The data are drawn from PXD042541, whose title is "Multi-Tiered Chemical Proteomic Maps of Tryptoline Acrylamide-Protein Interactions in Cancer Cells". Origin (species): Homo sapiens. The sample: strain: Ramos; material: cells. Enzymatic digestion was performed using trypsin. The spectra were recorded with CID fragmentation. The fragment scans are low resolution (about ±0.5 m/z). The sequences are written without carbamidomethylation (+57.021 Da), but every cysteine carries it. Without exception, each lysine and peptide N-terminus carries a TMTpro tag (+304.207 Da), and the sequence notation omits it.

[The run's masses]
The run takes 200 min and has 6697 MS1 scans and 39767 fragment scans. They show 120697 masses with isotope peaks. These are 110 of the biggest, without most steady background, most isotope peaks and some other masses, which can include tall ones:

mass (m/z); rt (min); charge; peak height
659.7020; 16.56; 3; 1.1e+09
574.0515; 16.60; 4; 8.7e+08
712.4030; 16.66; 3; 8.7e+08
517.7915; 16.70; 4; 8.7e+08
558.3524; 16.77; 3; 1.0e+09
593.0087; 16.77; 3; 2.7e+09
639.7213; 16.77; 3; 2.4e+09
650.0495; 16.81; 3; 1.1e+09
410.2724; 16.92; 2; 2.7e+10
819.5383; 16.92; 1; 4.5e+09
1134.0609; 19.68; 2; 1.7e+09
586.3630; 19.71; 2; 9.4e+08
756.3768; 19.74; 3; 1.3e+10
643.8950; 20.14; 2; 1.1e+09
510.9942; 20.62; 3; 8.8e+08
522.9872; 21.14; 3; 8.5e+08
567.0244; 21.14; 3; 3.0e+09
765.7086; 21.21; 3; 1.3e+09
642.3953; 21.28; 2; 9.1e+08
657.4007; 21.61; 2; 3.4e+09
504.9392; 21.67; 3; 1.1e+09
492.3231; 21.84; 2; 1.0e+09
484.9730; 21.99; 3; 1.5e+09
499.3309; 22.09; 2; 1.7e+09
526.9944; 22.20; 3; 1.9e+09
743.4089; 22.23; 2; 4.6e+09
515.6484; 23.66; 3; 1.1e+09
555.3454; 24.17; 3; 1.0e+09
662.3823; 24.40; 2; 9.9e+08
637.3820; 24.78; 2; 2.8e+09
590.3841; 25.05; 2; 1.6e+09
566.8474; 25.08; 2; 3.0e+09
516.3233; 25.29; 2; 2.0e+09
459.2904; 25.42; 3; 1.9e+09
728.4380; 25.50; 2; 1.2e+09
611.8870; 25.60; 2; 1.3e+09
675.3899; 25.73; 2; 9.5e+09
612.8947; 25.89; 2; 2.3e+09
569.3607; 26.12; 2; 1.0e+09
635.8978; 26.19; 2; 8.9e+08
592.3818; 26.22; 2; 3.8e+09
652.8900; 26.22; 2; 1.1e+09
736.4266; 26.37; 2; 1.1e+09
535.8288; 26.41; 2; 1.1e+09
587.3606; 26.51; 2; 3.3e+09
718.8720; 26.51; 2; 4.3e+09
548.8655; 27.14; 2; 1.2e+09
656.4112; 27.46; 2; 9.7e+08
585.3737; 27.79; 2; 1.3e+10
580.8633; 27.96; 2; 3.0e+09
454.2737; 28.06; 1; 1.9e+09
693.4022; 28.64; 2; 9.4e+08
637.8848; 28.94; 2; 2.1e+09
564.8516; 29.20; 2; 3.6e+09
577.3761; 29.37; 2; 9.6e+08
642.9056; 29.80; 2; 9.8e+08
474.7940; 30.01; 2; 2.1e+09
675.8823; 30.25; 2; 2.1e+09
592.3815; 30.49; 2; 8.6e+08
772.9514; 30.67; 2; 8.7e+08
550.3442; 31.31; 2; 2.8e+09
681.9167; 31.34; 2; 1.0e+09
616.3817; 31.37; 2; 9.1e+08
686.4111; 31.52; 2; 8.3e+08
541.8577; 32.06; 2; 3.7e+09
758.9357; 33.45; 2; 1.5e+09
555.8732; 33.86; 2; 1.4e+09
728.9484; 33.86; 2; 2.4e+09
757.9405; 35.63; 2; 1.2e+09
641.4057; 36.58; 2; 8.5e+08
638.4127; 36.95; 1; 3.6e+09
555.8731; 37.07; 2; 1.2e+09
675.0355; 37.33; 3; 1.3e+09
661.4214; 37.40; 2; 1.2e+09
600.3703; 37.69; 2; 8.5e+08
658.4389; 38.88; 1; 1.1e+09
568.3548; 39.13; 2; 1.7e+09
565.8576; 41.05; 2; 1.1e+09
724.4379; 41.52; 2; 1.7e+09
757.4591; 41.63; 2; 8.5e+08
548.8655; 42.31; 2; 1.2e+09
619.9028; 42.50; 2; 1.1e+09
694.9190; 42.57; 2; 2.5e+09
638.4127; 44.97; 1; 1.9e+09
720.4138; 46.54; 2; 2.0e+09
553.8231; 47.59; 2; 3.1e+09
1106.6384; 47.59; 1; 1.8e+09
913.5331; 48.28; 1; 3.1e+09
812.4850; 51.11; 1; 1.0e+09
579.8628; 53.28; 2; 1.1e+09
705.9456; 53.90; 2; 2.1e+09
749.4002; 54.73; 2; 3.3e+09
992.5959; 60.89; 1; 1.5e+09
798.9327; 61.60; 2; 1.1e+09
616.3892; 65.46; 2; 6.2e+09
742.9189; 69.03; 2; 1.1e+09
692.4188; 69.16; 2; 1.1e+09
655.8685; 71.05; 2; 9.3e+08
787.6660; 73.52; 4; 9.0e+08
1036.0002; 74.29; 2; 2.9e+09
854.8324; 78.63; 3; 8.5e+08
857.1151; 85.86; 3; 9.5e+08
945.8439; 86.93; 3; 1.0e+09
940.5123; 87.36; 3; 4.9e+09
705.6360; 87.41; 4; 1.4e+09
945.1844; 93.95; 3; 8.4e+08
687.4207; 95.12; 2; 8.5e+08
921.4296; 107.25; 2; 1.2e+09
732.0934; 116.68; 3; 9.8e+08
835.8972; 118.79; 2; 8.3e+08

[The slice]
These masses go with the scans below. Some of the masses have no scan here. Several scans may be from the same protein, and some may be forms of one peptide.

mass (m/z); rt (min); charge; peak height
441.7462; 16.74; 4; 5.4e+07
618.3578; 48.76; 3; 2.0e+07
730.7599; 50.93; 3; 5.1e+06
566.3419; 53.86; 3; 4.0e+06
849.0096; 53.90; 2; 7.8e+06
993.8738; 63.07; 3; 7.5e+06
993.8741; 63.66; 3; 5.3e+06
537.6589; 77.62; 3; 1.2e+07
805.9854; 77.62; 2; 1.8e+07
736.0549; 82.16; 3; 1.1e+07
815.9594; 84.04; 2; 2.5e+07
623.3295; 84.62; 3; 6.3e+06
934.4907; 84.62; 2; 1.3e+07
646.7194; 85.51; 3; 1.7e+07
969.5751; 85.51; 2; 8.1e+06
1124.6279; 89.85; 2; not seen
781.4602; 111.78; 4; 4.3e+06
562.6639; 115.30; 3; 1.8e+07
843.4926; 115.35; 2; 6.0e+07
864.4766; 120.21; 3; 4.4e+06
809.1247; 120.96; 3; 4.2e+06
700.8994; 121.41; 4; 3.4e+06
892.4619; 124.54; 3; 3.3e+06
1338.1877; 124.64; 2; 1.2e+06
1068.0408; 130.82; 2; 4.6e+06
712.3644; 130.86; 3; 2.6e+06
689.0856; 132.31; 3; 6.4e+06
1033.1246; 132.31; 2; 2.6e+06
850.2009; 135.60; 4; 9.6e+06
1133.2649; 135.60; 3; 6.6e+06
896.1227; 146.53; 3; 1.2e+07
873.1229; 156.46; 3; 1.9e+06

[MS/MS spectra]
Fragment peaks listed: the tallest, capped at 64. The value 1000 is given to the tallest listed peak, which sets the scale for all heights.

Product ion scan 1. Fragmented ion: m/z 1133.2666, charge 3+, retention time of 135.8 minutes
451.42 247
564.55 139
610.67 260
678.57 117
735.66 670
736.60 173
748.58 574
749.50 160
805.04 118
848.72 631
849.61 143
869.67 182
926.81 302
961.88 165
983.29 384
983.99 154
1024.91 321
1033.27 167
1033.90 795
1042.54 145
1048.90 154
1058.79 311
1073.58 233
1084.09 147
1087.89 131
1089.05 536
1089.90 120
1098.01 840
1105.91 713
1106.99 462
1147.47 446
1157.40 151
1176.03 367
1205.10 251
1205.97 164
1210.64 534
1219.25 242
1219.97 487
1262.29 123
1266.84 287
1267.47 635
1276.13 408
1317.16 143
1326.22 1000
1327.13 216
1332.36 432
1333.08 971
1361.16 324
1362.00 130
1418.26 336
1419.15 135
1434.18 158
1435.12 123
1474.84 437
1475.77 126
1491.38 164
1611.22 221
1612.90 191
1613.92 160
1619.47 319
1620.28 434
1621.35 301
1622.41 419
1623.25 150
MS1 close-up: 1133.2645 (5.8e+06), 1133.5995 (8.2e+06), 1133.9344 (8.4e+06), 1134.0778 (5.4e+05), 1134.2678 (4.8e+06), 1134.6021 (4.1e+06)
Putative peptide: ITNDAREDEMEENLTQVGSILGNLK
How sure: 99%
From: Synaptosomal-associated protein 23 (SNAP23, O00161)
Ions assigned: 1333.08 y10 | 1098.01 b16(2+) | 1033.90 b15(2+) | 1105.91 y8 | 735.66 y4 | 848.72 y5 | 748.58 b4 | 1106.99 y8+i | 1147.47 b17(2+) | 1332.36 b21(2+) | 983.29 b14(2+) | 1176.03 b18(2+) | 1361.16 b22(2+) | 926.81 b13(2+) | 1266.84 b20-18(2+) | 610.67 b8(2+) | 1205.10 y9 | 451.42 y1 | 1219.25 b19(2+) | 869.67 b12(2+) | 736.60 y4+i | 961.88 y6 | 1205.97 y9+i | 749.50 b4+i | 1434.18 y11 | 1048.90 y7 | 849.61 y5+i | 564.55 y2 | 1087.89 y8-18 or b7-17 | 1435.12 y11+i | 805.04 b11(2+) | 678.57 y3

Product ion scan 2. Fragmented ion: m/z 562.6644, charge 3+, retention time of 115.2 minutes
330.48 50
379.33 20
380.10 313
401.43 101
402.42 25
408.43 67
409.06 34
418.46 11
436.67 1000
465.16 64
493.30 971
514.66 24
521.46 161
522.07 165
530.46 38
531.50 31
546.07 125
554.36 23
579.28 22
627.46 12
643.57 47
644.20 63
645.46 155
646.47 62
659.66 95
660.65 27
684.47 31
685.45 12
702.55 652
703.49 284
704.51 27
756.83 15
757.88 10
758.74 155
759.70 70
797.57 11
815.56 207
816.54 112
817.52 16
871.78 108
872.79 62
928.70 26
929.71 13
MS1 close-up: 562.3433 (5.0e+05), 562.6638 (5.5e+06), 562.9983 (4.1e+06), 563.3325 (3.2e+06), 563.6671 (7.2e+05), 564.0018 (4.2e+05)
Putative peptide: LIQVLIGDEPER
How sure: 99%
From: Protein HGH1 homolog (HGH1, Q9BTY7)
Ions assigned: 436.67 b5(2+) | 493.30 b6(2+) | 702.55 y6 | 380.10 b4(2+) | 703.49 y6+i | 815.56 y7 | 521.46 b7(2+) | 645.46 y5 | 758.74 b4 | 816.54 y7+i | 871.78 b5 | 401.43 y3 | 659.66 b3 | 759.70 b4+i | 408.43 y7(2+) | 465.16 y8(2+) | 872.79 b5+i | 646.47 y5+i | 643.57 b9(2+) | 530.46 y4 | 684.47 y6-18 | 660.65 b3+i | 928.70 y8 | 402.42 y3+i | 514.66 y9(2+) | 579.28 b8(2+) | 929.71 y8+i | 685.45 y6-18+i | 418.46 b1

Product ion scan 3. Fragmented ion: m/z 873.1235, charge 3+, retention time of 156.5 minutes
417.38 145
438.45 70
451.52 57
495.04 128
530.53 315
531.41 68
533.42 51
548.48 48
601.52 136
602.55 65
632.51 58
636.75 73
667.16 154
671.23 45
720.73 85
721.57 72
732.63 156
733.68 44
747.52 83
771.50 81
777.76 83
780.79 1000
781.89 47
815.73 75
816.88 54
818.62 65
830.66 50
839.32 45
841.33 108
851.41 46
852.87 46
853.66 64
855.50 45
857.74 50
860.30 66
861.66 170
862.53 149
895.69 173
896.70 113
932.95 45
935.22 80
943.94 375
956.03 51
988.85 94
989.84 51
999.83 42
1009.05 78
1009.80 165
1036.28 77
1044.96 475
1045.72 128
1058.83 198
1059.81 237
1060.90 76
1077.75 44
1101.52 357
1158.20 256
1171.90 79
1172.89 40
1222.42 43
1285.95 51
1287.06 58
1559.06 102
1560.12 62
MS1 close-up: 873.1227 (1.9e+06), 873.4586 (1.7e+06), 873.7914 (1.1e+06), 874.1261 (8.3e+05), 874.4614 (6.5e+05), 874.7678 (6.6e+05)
Putative peptide: DIVDAGLAGDTNLYYMALIER
How sure: 99%
From: THO complex subunit 5 (THOC5, Q13769)
Ions assigned: 780.79 b13(2+) | 1044.96 b17(2+) | 943.94 b15(2+) | 1101.52 b18(2+) | 530.53 y4 | 1059.81 b8 | 1058.83 y8 | 895.69 y7 | 732.63 y6 | 667.16 b11(2+) | 417.38 y3 | 601.52 y5 | 495.04 b7(2+) | 896.70 y7+i | 1559.06 y13 | 988.85 b7 | 747.52 b4 | 1171.90 y9 | 1060.90 b8+i | 815.73 y14(2+) | 531.41 y4+i | 818.62 b5 | 602.55 y5+i | 632.51 b3 | 533.42 b2 | 1285.95 y10 | 989.84 b7+i | 857.74 b6-18 | 733.68 y6+i | 1222.42 b20(2+) | 1172.89 y9+i

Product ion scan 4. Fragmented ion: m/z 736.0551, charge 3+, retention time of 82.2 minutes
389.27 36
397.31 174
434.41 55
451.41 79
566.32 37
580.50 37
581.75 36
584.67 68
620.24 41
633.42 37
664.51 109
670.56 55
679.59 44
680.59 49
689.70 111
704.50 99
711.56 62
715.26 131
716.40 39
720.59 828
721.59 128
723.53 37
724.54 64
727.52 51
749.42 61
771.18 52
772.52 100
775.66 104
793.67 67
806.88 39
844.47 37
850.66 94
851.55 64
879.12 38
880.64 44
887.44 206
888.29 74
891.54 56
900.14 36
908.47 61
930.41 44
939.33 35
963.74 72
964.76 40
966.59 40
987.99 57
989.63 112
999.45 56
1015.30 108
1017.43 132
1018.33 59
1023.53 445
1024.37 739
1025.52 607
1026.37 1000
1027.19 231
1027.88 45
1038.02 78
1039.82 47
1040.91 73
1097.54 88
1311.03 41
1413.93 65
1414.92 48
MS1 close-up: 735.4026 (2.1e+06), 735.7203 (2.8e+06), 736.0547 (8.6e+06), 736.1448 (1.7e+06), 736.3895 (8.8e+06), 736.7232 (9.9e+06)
Putative peptide: ETEWLFGMDEGRK
How sure: 90%
From: eEF1A lysine and N-terminal methyltransferase (METTL13, Q8N6R0)
Ions assigned: 887.44 y12(2+) | 397.31 y4(2+) | 664.51 y3 or b3 | 775.66 y4-18 | 850.66 b4 | 451.41 y1 | 963.74 b5 | 584.67 b7(2+) | 793.67 y4 | 1413.93 b9 | 851.55 b4+i | 1414.92 b9+i | 1039.82 y6 | 964.76 b5+i

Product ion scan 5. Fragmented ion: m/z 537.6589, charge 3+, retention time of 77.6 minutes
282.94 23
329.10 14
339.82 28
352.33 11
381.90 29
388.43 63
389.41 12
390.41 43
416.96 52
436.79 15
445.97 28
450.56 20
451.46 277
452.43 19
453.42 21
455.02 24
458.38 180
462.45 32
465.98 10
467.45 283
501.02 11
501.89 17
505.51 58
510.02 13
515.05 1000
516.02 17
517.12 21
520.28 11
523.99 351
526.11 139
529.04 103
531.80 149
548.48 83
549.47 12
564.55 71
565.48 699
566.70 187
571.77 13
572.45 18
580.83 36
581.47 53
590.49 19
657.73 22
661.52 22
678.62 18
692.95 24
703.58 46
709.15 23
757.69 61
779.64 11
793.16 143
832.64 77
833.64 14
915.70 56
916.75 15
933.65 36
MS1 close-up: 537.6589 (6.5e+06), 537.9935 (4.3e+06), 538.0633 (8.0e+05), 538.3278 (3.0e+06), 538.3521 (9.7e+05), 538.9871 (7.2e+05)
Putative peptide: GDILETLNK
How sure: 99%
From: Mitotic deacetylase-associated SANT domain protein (MIDEAS, Q6PJG2)
Ions assigned: 515.05 b7-18(2+) | 565.48 y2 | 523.99 b7(2+) | 467.45 b6(2+) | 451.46 y1 | 458.38 b6-18(2+) | 531.80 prec-18(3+) | 548.48 y2-17 | 832.64 b5 | 915.70 b6-18 | 416.96 b5(2+) | 703.58 b4 | 390.41 y4(2+) | 933.65 b6 | 339.82 y3(2+) | 455.02 y5(2+) | 661.52 y3-17 | 452.43 y1+i | 916.75 b6-18+i | 833.64 b5+i | 549.47 y2-17+i | 779.64 y4

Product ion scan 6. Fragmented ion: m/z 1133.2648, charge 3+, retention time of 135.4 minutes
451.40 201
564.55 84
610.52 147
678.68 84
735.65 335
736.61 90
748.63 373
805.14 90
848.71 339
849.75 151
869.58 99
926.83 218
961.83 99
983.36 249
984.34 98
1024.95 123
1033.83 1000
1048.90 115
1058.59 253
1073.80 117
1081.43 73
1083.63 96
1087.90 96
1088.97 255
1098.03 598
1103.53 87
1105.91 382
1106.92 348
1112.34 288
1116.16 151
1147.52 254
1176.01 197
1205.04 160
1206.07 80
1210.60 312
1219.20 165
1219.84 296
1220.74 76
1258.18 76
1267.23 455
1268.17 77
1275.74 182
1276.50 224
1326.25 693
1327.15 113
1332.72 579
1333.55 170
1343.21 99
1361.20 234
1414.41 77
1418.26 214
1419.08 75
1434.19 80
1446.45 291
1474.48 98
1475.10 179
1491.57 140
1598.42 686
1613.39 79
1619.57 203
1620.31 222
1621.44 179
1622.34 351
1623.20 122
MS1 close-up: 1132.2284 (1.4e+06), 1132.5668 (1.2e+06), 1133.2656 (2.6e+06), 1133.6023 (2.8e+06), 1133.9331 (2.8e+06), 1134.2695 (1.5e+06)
The same precursor as scan 1 and at about the same time. The peaks in common include that scan's y2, y3, y4, y5, y6, y7, y8 and y9.
Putative peptide: ITNDAREDEMEENLTQVGSILGNLK
How sure: 99%
From: Synaptosomal-associated protein 23 (SNAP23, O00161)
Ions assigned: 1033.83 b15(2+) | 1105.91 y8 | 748.63 b4 | 848.71 y5 | 735.65 y4 | 1219.84 b8 | 1147.52 b17(2+) or y18(2+) | 983.36 b14(2+) | 926.83 b13(2+) | 451.40 y1 | 1176.01 b18(2+) | 1275.74 b20(2+) | 1219.20 b19(2+) | 1205.04 y9 | 849.75 y5+i | 610.52 b8(2+) | 1048.90 y7 | 961.83 y6 | 869.58 b12(2+) | 1474.48 b24(2+) | 1087.90 y8-18 | 736.61 y4+i | 805.14 b11(2+) | 678.68 y3 | 564.55 y2 | 1206.07 y9+i | 1220.74 b8+i | 1081.43 y17-18(2+)

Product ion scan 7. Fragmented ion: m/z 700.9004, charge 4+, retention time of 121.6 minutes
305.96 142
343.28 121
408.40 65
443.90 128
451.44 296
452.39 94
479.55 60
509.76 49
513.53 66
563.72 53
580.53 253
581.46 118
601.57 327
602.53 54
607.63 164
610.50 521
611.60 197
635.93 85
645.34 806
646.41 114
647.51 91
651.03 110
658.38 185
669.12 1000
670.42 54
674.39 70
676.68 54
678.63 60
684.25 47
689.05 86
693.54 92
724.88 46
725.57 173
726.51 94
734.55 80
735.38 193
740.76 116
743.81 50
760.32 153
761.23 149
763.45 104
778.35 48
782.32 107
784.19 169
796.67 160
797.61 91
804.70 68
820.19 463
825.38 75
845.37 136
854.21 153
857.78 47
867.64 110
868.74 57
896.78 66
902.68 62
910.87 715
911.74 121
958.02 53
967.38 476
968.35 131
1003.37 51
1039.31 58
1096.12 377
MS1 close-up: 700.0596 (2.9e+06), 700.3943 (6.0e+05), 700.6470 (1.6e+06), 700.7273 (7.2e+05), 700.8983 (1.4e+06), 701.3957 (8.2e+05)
Putative peptide: ALVNLAADPGLHETLLAADPGLPAR picked at isotope +1
How sure: 90%
From: Protein HGH1 homolog (HGH1, Q9BTY7)
Ions assigned: 910.87 b15(2+) | 610.50 y6 | 967.38 b16(2+) | 611.60 y6+i | 725.57 y7 | 796.67 y8 | 854.21 b14(2+) | 305.96 y6(2+) | 343.28 y3 | 867.64 y9 | 726.51 y7+i | 513.53 y5

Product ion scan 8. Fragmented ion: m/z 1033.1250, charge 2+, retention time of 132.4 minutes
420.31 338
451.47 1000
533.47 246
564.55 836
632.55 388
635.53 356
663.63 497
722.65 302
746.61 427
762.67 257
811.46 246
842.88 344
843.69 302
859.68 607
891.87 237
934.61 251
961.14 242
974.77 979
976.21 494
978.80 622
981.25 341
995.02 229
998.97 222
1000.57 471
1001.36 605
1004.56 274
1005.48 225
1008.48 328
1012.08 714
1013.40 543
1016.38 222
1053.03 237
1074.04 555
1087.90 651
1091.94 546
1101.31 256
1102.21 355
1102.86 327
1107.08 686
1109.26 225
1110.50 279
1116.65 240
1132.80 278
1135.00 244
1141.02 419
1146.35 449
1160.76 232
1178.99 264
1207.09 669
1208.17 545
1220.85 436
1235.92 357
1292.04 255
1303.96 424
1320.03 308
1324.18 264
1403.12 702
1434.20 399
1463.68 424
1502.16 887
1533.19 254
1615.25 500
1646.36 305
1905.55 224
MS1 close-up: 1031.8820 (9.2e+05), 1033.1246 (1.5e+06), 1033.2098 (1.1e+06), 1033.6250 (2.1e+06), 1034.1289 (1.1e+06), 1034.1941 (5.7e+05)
Putative peptide: DIVNIDISEVVIK
How sure: 99%
From: eEF1A lysine and N-terminal methyltransferase (METTL13, Q8N6R0)
Ions assigned: 451.47 y1 | 974.77 b6 | 1502.16 b11 | 564.55 y2 | 1403.12 b10 | 1207.09 y8 | 1087.90 b7 | 978.80 y6 | 859.68 b5 | 1091.94 y7 | 1208.17 y8+i | 1615.25 b12 | 663.63 y3 | 746.61 b4 | 1303.96 b9 | 1434.20 y10 | 632.55 b3 | 420.31 b1 | 1320.03 y9 | 1646.36 y12 | 762.67 y4 | 1533.19 y11 | 533.47 b2 | 891.87 y5

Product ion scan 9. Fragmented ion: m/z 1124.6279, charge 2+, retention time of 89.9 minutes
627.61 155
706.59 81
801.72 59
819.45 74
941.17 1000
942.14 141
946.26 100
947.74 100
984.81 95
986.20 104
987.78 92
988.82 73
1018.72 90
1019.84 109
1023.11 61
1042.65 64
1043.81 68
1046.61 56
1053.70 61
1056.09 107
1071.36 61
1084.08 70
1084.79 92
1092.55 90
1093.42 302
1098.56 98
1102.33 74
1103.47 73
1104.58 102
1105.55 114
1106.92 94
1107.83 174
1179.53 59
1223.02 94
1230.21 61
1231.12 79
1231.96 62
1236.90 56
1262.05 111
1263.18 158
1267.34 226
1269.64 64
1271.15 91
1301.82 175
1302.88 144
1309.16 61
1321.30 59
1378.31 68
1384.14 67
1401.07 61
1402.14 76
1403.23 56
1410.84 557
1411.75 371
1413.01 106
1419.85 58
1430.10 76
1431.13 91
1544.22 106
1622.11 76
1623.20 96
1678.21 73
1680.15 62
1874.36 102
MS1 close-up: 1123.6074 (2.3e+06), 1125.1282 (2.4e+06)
Putative peptide: ATQTLQANESASDILILR
How sure: 90%
From: Mitotic deacetylase-associated SANT domain protein (MIDEAS, Q6PJG2)
Ions assigned: 1301.82 y12 | 627.61 y5 | 1302.88 y12+i | 1262.05 b9 | 1413.01 y13-17 | 1104.58 a8 | 947.74 b6 | 987.78 y9 | 1018.72 b7 | 706.59 b4 | 1430.10 y13 | 1622.11 b13 | 819.45 b5 | 988.82 y9+i | 801.72 b5-18 | 1419.85 b11

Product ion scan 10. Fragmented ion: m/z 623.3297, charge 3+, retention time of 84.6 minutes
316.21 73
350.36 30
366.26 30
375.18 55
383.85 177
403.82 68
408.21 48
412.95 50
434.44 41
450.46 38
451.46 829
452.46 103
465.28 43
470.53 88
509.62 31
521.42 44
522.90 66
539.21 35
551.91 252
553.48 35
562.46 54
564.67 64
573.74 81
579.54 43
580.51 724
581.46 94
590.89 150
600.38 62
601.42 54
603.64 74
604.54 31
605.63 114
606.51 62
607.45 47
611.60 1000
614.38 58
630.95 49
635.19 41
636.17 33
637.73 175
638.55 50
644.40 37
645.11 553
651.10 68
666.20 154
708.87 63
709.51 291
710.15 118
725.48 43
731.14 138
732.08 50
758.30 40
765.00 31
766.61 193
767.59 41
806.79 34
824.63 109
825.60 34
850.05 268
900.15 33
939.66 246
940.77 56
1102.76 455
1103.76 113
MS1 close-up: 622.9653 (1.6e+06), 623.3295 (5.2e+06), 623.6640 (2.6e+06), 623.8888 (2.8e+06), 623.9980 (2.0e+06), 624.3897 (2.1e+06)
Putative peptide: EFGSVDYWEK
How sure: 99%
From: eEF1A lysine and N-terminal methyltransferase (METTL13, Q8N6R0)
Ions assigned: 451.46 y1 | 580.51 y2 | 645.11 b8(2+) | 1102.76 b7 | 551.91 b7(2+) | 939.66 b6 | 766.61 y3 | 383.85 y3(2+) | 1103.76 b7+i | 824.63 b5 | 452.46 y1+i | 470.53 b6(2+) | 522.90 y5(2+) | 940.77 b6+i | 562.46 y2-18 | 412.95 b5(2+) | 725.48 b4 | 767.59 y3+i | 553.48 a2 | 825.60 b5+i

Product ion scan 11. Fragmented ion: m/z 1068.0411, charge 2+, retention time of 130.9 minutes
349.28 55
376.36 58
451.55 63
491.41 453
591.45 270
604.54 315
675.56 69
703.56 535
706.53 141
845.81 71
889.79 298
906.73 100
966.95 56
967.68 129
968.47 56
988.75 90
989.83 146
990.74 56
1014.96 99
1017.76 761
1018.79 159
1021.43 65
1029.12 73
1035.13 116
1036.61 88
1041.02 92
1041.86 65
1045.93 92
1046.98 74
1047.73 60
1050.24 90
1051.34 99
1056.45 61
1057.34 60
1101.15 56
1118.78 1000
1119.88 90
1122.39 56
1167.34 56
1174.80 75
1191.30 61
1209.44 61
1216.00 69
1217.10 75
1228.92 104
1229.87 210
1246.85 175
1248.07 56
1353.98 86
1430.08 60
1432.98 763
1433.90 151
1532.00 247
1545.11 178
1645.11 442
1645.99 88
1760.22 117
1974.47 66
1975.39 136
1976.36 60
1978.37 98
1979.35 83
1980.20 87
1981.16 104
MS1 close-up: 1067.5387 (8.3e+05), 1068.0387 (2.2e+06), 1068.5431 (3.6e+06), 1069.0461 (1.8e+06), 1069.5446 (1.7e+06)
Putative peptide: ADLVWQPWEDLESSR
How sure: 99%
From: Mitotic deacetylase-associated SANT domain protein (MIDEAS, Q6PJG2)
Ions assigned: 1118.78 y9 | 1432.98 y11 | 1017.76 b6 | 703.56 b4 | 491.41 b2 | 1645.11 y13 | 604.54 b3 | 889.79 b5 | 591.45 y5 | 1532.00 y12 | 1229.87 y10-17 | 1545.11 b10 | 1246.85 y10 | 1018.79 b6+i | 1433.90 y11+i | 989.83 a6 | 706.53 y6 | 1760.22 y14 | 1228.92 y10-18 | 1119.88 y9+i | 1645.99 y13+i | 675.56 a4 | 1430.08 b9 | 376.36 b1 | 349.28 y3

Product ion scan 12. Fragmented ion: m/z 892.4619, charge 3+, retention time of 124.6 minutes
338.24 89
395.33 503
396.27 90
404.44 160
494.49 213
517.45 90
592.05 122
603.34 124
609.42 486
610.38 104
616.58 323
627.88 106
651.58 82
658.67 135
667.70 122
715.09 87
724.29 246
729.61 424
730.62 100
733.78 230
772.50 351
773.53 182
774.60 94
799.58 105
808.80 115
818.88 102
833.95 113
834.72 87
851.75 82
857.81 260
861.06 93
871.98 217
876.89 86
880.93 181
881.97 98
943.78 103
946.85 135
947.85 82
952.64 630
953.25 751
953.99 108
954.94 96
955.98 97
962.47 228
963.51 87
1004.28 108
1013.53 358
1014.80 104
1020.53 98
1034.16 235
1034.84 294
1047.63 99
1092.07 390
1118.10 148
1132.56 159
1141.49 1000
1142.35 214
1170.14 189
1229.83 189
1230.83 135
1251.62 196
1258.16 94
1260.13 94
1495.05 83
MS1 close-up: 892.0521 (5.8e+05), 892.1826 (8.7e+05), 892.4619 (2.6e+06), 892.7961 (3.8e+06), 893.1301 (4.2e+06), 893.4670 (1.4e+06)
Putative peptide: VLVIGCGNSELSEQLYDVGYR
How sure: 99%
From: eEF1A lysine and N-terminal methyltransferase (METTL13, Q8N6R0)
Ions assigned: 1141.49 b18(2+) | 952.64 b15(2+) | 395.33 y3 | 609.42 y5 | 729.61 b4 | 1013.53 y8 | 772.50 y6 | 616.58 b3 | 724.29 b11(2+) | 1034.16 b16(2+) | 494.49 y4 | 1229.83 y10 | 773.53 y6+i | 404.44 b1 | 658.67 b10-18(2+) | 1230.83 y10+i | 667.70 b10(2+) | 610.38 y5+i | 943.78 b15-18(2+) | 730.62 b4+i | 396.27 y3+i | 517.45 b2 | 338.24 y2 | 715.09 b11-18(2+)

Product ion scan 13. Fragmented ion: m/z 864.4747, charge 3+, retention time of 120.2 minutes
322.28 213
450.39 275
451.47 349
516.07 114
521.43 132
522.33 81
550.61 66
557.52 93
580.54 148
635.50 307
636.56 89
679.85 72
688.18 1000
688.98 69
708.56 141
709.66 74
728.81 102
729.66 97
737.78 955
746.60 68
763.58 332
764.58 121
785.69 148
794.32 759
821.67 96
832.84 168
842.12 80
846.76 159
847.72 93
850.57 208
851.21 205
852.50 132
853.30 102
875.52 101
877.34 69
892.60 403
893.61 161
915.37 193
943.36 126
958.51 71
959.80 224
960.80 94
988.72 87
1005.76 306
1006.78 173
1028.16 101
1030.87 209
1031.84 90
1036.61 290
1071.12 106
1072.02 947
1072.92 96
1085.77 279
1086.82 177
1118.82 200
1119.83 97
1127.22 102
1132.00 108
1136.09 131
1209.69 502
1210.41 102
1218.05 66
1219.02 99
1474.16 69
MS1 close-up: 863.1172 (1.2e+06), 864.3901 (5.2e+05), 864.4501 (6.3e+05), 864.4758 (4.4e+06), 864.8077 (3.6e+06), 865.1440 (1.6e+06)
Putative peptide: QVSNLLATNEVLLEQNAQFR
How sure: 99%
From: Zinc finger CCCH domain-containing protein 10 (ZC3H10, Q96K80)
Ions assigned: 688.18 b10(2+) | 737.78 b11(2+) | 1072.02 b17(2+) | 794.32 b12(2+) | 892.60 y7 | 763.58 y6 | 635.50 y5 | 1005.76 y8 | 450.39 y3 | 959.80 b6 | 322.28 y2 | 1030.87 y18(2+) or b7 | 850.57 b13(2+) | 1118.82 y9 | 915.37 b14(2+) | 1006.78 y8+i | 893.61 y7+i | 846.76 b5 | 521.43 y4 | 1136.09 b18(2+) | 764.58 y6+i | 1132.00 b8 | 728.81 b11-18(2+) | 1119.83 y9+i | 960.80 b6+i | 847.72 b5+i | 636.56 y5+i | 988.72 y8-17 | 1474.16 b11 | 746.60 y6-17

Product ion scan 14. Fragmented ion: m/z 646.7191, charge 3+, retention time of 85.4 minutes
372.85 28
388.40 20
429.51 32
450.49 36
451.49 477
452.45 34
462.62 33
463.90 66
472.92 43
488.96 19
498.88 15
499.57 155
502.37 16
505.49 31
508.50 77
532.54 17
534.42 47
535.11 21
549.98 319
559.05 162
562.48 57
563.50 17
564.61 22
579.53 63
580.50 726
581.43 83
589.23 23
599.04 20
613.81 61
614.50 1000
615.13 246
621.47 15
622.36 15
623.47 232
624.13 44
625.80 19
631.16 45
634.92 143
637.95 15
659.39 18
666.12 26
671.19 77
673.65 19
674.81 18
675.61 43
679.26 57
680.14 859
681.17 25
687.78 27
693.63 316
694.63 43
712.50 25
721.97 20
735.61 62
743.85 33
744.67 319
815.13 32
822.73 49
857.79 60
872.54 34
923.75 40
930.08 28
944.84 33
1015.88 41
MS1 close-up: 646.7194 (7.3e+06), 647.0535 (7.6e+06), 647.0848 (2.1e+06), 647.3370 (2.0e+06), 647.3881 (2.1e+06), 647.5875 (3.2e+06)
Putative peptide: SLPAALSATEIEK
How sure: 99%
From: Tumor necrosis factor receptor superfamily member 17 (TNFRSF17, Q02223)
Ions assigned: 614.50 b10-18(2+) | 680.14 b11(2+) | 580.50 y2 | 451.49 y1 | 744.67 b5 or b12(2+) | 549.98 b9-18(2+) | 693.63 y3 | 623.47 b10(2+) | 559.05 b9(2+) | 499.57 b8-18(2+) | 581.43 y2+i | 508.50 b8(2+) | 857.79 b6 | 562.48 y2-18 | 822.73 y4 | 675.61 y3-18 | 694.63 y3+i | 472.92 b7(2+) | 1015.88 b8 | 923.75 y5 | 452.45 y1+i | 944.84 b7 | 429.51 b6(2+) | 505.49 b2 | 563.50 y2-18+i

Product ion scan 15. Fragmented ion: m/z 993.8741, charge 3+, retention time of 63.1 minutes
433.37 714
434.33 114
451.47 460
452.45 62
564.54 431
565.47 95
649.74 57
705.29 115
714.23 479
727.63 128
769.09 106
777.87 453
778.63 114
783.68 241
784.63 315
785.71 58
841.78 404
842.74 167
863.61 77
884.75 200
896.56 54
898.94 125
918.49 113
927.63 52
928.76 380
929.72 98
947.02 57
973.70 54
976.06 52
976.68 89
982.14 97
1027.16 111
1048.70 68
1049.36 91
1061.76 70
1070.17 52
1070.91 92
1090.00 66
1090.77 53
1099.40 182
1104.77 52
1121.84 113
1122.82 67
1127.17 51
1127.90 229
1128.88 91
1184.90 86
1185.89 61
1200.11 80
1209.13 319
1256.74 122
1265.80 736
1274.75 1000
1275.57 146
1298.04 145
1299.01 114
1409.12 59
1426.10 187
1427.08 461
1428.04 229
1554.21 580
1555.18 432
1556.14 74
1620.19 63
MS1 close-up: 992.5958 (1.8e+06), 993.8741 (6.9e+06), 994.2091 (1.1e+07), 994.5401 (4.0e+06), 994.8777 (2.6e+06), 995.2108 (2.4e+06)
Putative peptide: QPGPVTN(deam)GQLQQPTTGAASGGYIK
How sure: 70%
Alternatives: QPGPVTNGQ(deam)LQQPTTGAASGGYIK (10%); QPGPVTNGQLQQ(deam)PTTGAASGGYIK (10%); QPGPVTNGQLQ(deam)QPTTGAASGGYIK (5%)
From: Synaptosomal-associated protein 23 (SNAP23, O00161)
Ions assigned for the leading candidate: 433.37 b1 | 1554.21 b12 | 714.23 y12(2+) | 1427.08 y12 | 451.47 y1 | 777.87 b12(2+) | 564.54 y2 | 841.78 y5 | 928.76 y6 | 784.63 y4 | 783.68 b5 | 1127.90 y9 | 1428.04 y12+i | 884.75 b6 | 1426.10 b11 | 1099.40 y19(2+) | 842.74 y5+i | 1298.04 b10 | 727.63 y3 | 898.94 y15(2+) | 705.29 y12-18(2+) | 1299.01 b10+i | 434.33 b1+i | 929.72 y6+i | 982.14 b17-18(2+) or y17-18(2+) | 565.47 y2+i | 1070.91 y8 | 1128.88 y9+i | 1184.90 b9 | 1048.70 y18(2+) | 1090.00 b20-18(2+) | 452.45 y1+i | 1185.89 b9+i | 785.71 y4+i | 649.74 b10(2+) | 1070.17 b19(2+) | 1127.17 b21(2+)

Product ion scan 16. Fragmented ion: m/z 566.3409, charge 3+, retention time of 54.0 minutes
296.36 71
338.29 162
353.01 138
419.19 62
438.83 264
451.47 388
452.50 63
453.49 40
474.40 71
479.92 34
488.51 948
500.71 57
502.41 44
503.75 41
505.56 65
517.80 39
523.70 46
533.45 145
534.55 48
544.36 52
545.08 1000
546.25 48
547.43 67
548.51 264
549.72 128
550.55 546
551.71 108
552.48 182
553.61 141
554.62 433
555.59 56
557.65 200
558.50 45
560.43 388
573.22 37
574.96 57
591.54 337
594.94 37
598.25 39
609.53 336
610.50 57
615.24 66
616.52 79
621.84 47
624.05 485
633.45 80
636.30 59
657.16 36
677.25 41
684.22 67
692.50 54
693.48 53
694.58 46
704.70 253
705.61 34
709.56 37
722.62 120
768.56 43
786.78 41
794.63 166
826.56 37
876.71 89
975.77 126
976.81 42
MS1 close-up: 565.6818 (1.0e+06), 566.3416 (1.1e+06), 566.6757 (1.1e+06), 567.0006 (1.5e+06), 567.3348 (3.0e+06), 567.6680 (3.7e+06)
Putative peptide: SIQQDVLGTK
How sure: 99%
From: PWWP domain-containing DNA repair factor 3A (PWWP3A, Q2TAK8)
Ions assigned: 545.08 b7(2+) | 488.51 b6(2+) | 624.05 b9(2+) | 451.47 y1 | 560.43 prec-18(3+) | 591.54 y3-18 | 609.53 y3 | 438.83 b5(2+) | 552.48 y2 | 975.77 b6 | 722.62 y4 | 876.71 b5 | 633.45 b3 | 616.52 b3-17 | 505.56 b2 | 452.50 y1+i | 610.50 y3+i | 976.81 b6+i

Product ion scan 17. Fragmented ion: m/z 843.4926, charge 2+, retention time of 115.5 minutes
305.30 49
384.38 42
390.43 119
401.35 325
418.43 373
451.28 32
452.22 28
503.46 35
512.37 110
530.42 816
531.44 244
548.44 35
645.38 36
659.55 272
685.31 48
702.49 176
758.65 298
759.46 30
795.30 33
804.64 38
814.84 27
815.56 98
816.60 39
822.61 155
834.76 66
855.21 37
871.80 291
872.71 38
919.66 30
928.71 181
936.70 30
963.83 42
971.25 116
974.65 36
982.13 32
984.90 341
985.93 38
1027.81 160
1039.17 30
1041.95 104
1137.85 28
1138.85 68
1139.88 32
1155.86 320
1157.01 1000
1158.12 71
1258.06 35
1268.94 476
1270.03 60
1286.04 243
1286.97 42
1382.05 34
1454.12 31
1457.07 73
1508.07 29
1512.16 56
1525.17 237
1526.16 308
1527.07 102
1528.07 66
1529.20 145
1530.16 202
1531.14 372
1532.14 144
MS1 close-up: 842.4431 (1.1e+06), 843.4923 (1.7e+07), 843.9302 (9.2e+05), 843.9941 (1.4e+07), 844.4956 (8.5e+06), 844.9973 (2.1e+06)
The same neutral mass as scan 2, in a different charge state and at about the same time. Shared peaks include that scan's b4, b5, y3, y4, y5, y6, y7 and y8.
Putative peptide: LIQVLIGDEPER
How sure: 99%
From: Protein HGH1 homolog (HGH1, Q9BTY7)
Ions assigned: 1157.01 b8 | 530.42 y4 | 1268.94 y11 | 418.43 b1 | 984.90 b6 | 401.35 y3 | 1155.86 y10 | 758.65 b4 | 871.80 b5 | 659.55 b3 | 1286.04 b9 | 928.71 y8 | 702.49 y6 | 1027.81 y9 | 390.43 a1 | 512.37 y4-18 | 1041.95 b7 | 815.56 y7 | 1158.12 b8+i | 834.76 prec-18(2+) | 1270.03 y11+i | 1512.16 b11 | 1286.97 b9+i | 384.38 y3-17 | 816.60 y7+i | 985.93 b6+i | 872.71 b5+i | 645.38 y5 | 1258.06 a9 | 503.46 a2 | 759.46 b4+i | 1137.85 y10-18

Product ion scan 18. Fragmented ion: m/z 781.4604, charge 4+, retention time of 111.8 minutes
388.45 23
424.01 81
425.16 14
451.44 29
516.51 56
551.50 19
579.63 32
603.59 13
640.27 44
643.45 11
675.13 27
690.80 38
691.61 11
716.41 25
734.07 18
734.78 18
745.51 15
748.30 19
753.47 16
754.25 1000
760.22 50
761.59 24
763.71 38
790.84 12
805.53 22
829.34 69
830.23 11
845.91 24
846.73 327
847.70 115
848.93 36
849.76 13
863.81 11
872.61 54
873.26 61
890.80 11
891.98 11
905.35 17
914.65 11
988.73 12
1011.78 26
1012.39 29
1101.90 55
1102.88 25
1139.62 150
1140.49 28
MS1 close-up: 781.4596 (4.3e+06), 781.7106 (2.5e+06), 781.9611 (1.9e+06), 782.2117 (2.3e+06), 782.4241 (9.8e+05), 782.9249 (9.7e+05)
Putative peptide: EVDILNLPESELSTKPGLQK
How sure: 99%
From: AT-rich interactive domain-containing protein 4A (ARID4A, P29374)
Ions assigned: 846.73 y5 | 1139.62 b15(2+) | 847.70 y5+i | 424.01 y5(2+) | 829.34 b12(2+) | 1101.90 b7 | 872.61 b13(2+) | 640.27 y6(2+) | 690.80 y7(2+) | 763.71 b11-18(2+) | 579.63 y2 | 451.44 y1 | 1011.78 y13(2+) | 1102.88 b7+i | 761.59 b4

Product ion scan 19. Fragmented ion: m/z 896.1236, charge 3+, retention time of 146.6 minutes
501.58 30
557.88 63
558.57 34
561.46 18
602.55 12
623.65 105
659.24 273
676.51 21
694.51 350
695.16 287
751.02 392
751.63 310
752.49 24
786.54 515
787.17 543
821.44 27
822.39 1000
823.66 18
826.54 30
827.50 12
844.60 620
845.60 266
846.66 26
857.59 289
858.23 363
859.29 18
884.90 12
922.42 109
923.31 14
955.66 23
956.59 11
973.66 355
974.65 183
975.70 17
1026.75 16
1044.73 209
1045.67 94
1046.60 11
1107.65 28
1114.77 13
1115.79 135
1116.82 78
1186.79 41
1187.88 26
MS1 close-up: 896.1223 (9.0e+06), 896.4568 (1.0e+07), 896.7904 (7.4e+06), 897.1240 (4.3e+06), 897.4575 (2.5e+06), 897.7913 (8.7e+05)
Putative peptide: EPAPCAALMAALAAAEPADSGLER
How sure: 90%
From: Protein HGH1 homolog (HGH1, Q9BTY7)
Ions assigned: 822.39 b14(2+) | 844.60 y8 | 787.17 y16(2+) | 786.54 b13(2+) | 751.02 b12(2+) | 973.66 y9 | 694.51 b11(2+) | 857.59 b15(2+) | 659.24 b10(2+) | 845.60 y8+i | 1044.73 y10 | 974.65 y9+i | 1115.79 y11 | 922.42 b16(2+) | 623.65 b9(2+) | 1045.67 y10+i | 1116.82 y11+i | 1186.79 y12 | 558.57 y11(2+) | 501.58 b7(2+) | 826.54 y8-18 | 1187.88 y12+i | 955.66 y9-18 | 676.51 y6 | 561.46 y5 | 1114.77 b8 | 602.55 b3 | 827.50 y8-18+i | 956.59 y9-18+i

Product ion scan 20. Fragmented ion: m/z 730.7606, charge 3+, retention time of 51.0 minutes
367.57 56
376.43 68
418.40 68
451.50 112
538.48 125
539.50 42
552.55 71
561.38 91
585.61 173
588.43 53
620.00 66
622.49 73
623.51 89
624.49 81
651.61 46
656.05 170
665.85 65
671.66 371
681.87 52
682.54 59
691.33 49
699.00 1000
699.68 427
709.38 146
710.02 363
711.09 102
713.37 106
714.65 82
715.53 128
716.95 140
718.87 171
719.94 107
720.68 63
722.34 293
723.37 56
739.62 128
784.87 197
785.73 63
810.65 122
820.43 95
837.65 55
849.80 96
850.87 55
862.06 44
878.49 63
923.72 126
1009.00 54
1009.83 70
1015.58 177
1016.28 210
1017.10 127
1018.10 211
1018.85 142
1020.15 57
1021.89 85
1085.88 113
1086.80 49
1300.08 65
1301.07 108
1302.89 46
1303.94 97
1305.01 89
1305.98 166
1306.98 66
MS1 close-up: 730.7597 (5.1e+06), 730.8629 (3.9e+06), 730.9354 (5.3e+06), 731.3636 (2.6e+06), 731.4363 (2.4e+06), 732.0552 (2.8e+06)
Putative peptide: MADKDGDLIATK
How sure: 40%
From: Calumenin (CALU, O43852), if the peptide is right
Ions assigned: 671.66 b7(2+) | 784.87 y9(2+) or b9(2+) | 585.61 b5(2+) | 718.87 b8-18(2+) | 451.50 y1 | 849.80 y5 | 820.43 b10(2+) | 623.51 y3 | 622.49 b3 | 552.55 y2 | 850.87 y5+i

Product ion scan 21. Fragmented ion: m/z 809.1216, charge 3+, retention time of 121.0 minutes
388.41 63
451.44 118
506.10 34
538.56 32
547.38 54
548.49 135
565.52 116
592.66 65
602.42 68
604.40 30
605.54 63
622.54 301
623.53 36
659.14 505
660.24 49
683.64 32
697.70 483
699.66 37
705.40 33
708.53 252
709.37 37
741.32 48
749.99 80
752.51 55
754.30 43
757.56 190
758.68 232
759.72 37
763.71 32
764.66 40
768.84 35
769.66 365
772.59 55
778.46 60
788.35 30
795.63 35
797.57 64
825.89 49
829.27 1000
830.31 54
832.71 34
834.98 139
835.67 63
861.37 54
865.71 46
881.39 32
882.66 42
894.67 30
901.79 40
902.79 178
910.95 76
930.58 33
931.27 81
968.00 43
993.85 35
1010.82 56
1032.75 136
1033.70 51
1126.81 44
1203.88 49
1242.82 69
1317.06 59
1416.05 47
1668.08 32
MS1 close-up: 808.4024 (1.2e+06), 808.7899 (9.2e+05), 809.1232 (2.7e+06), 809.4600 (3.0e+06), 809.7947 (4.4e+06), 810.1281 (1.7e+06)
Putative peptide: LEVGENEQIVQIFGNK
How sure: 99%
From: AT-rich interactive domain-containing protein 4A (ARID4A, P29374)
Ions assigned: 829.27 b12(2+) | 659.14 b9(2+) | 769.66 y4 | 622.54 y3 | 708.53 b10(2+) | 902.79 b13(2+) | 548.49 y2-17 | 451.44 y1 | 565.52 y2 | 931.27 b14(2+) or y14-18(2+) | 602.42 b8(2+) | 797.57 y11(2+) | 605.54 y3-17 | 1010.82 y6 | 752.51 y4-17 | 772.59 b11(2+) | 1203.88 b8 | 1416.05 b10 | 865.71 y5-17 | 882.66 y5 | 623.53 y3+i | 832.71 b5 | 506.10 y6(2+) | 604.40 y3-18

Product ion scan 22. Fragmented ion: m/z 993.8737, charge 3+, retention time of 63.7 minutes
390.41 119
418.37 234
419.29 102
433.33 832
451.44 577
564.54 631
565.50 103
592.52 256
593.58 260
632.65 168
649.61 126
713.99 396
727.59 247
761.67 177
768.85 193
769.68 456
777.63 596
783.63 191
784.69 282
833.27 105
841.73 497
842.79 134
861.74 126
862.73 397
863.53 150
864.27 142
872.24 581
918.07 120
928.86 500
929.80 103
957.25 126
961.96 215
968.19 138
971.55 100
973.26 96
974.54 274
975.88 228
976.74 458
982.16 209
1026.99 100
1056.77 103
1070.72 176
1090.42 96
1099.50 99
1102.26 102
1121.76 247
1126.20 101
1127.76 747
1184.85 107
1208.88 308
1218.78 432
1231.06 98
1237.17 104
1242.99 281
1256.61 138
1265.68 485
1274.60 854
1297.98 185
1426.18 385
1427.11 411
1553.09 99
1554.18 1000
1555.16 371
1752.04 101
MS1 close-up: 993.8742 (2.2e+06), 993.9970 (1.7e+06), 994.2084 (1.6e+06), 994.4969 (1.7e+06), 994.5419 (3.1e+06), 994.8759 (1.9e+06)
Putative peptide: QPGPVTN(deam)GQLQQPTTGAASGGYIK
How sure: 85%
Alternatives: QPGPVTNGQLQQ(deam)PTTGAASGGYIK (5%); QPGPVTNGQ(deam)LQQPTTGAASGGYIK (5%)
From: Synaptosomal-associated protein 23 (SNAP23, O00161)
Ions assigned for the leading candidate: 1554.18 b12 | 1274.60 y23(2+) | 433.33 b1 | 1127.76 y9 | 564.54 y2 | 777.63 b12(2+) | 451.44 y1 | 928.86 y6 | 841.73 y5 | 1427.11 y12 | 713.99 y12(2+) | 1426.18 b11 | 1208.88 b22(2+) | 784.69 y4 | 727.59 y3 | 982.16 b17-18(2+) or y17-18(2+) | 768.85 b12-18(2+) | 783.63 b5 | 1297.98 b10 | 1070.72 y8 | 1256.61 b23-18(2+) | 842.79 y5+i | 1184.85 b9 | 833.27 y14-18(2+) | 565.50 y2+i | 1056.77 b8 | 929.80 y6+i | 1752.04 b14 | 1026.99 b18(2+) | 1099.50 y19(2+)

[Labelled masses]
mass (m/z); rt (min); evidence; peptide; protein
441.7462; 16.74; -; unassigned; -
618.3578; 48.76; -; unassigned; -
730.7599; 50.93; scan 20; MADKDGDLIATK (only a guess); CALU, if the peptide is right
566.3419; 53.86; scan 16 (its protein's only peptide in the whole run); SIQQDVLGTK; PWWP3A (rests on one peptide)
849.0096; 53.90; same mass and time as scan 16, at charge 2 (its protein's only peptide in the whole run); SIQQDVLGTK; PWWP3A (rests on one peptide)
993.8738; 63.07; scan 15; QPGPVTN(deam)GQLQQPTTGAASGGYIK (site uncertain); SNAP23
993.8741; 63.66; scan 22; QPGPVTN(deam)GQLQQPTTGAASGGYIK (site uncertain); SNAP23
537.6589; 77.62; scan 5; GDILETLNK; MIDEAS
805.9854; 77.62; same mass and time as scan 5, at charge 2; GDILETLNK; MIDEAS
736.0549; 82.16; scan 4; ETEWLFGMDEGRK; METTL13
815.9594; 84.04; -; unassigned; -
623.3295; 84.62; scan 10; EFGSVDYWEK; METTL13
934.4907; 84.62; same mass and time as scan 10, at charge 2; EFGSVDYWEK; METTL13
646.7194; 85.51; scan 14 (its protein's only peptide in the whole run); SLPAALSATEIEK; TNFRSF17 (rests on one peptide)
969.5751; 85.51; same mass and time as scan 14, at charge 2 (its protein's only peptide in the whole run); SLPAALSATEIEK; TNFRSF17 (rests on one peptide)
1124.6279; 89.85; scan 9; ATQTLQANESASDILILR; MIDEAS
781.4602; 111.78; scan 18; EVDILNLPESELSTKPGLQK; ARID4A
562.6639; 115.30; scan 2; LIQVLIGDEPER; HGH1
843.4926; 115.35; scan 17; LIQVLIGDEPER; HGH1
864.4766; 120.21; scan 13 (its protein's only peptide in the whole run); QVSNLLATNEVLLEQNAQFR; ZC3H10 (rests on one peptide)
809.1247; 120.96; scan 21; LEVGENEQIVQIFGNK; ARID4A
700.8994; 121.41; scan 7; ALVNLAADPGLHETLLAADPGLPAR picked at isotope +1; HGH1
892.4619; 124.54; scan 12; VLVIGCGNSELSEQLYDVGYR; METTL13
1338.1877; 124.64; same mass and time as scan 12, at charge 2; VLVIGCGNSELSEQLYDVGYR; METTL13
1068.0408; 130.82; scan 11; ADLVWQPWEDLESSR; MIDEAS
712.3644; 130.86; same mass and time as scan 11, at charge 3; ADLVWQPWEDLESSR; MIDEAS
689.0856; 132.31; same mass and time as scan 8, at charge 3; DIVNIDISEVVIK; METTL13
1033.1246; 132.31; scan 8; DIVNIDISEVVIK; METTL13
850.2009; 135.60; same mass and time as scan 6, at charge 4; ITNDAREDEMEENLTQVGSILGNLK; SNAP23
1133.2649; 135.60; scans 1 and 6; ITNDAREDEMEENLTQVGSILGNLK; SNAP23
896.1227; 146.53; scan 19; EPAPCAALMAALAAAEPADSGLER; HGH1
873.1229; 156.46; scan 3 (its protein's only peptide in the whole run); DIVDAGLAGDTNLYYMALIER; THOC5 (rests on one peptide)

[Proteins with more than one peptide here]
- Scans 1, 6, 15 and 22: 2 peptides of Synaptosomal-associated protein 23 (SNAP23, O00161). These scans cover residues 118-141 and 143-167 of its 211 residues.
- Scans 2, 7, 17 and 19: 3 peptides of Protein HGH1 homolog (HGH1, Q9BTY7). These scans cover residues 84-108, 134-157 and 334-345 of its 390 residues.
- Scans 4, 8, 10 and 12: 4 peptides of eEF1A lysine and N-terminal methyltransferase (METTL13, Q8N6R0). These scans cover residues 10-19, 52-85 and 310-322 of its 699 residues.
- Scans 5, 9 and 11: 3 peptides of Mitotic deacetylase-associated SANT domain protein (MIDEAS, Q6PJG2). These scans cover residues 749-763, 800-808 and 970-987 of its 1045 residues.
- Scans 18 and 21: 2 peptides of AT-rich interactive domain-containing protein 4A (ARID4A, P29374). These scans cover residues 231-250 and 760-775 of its 1257 residues.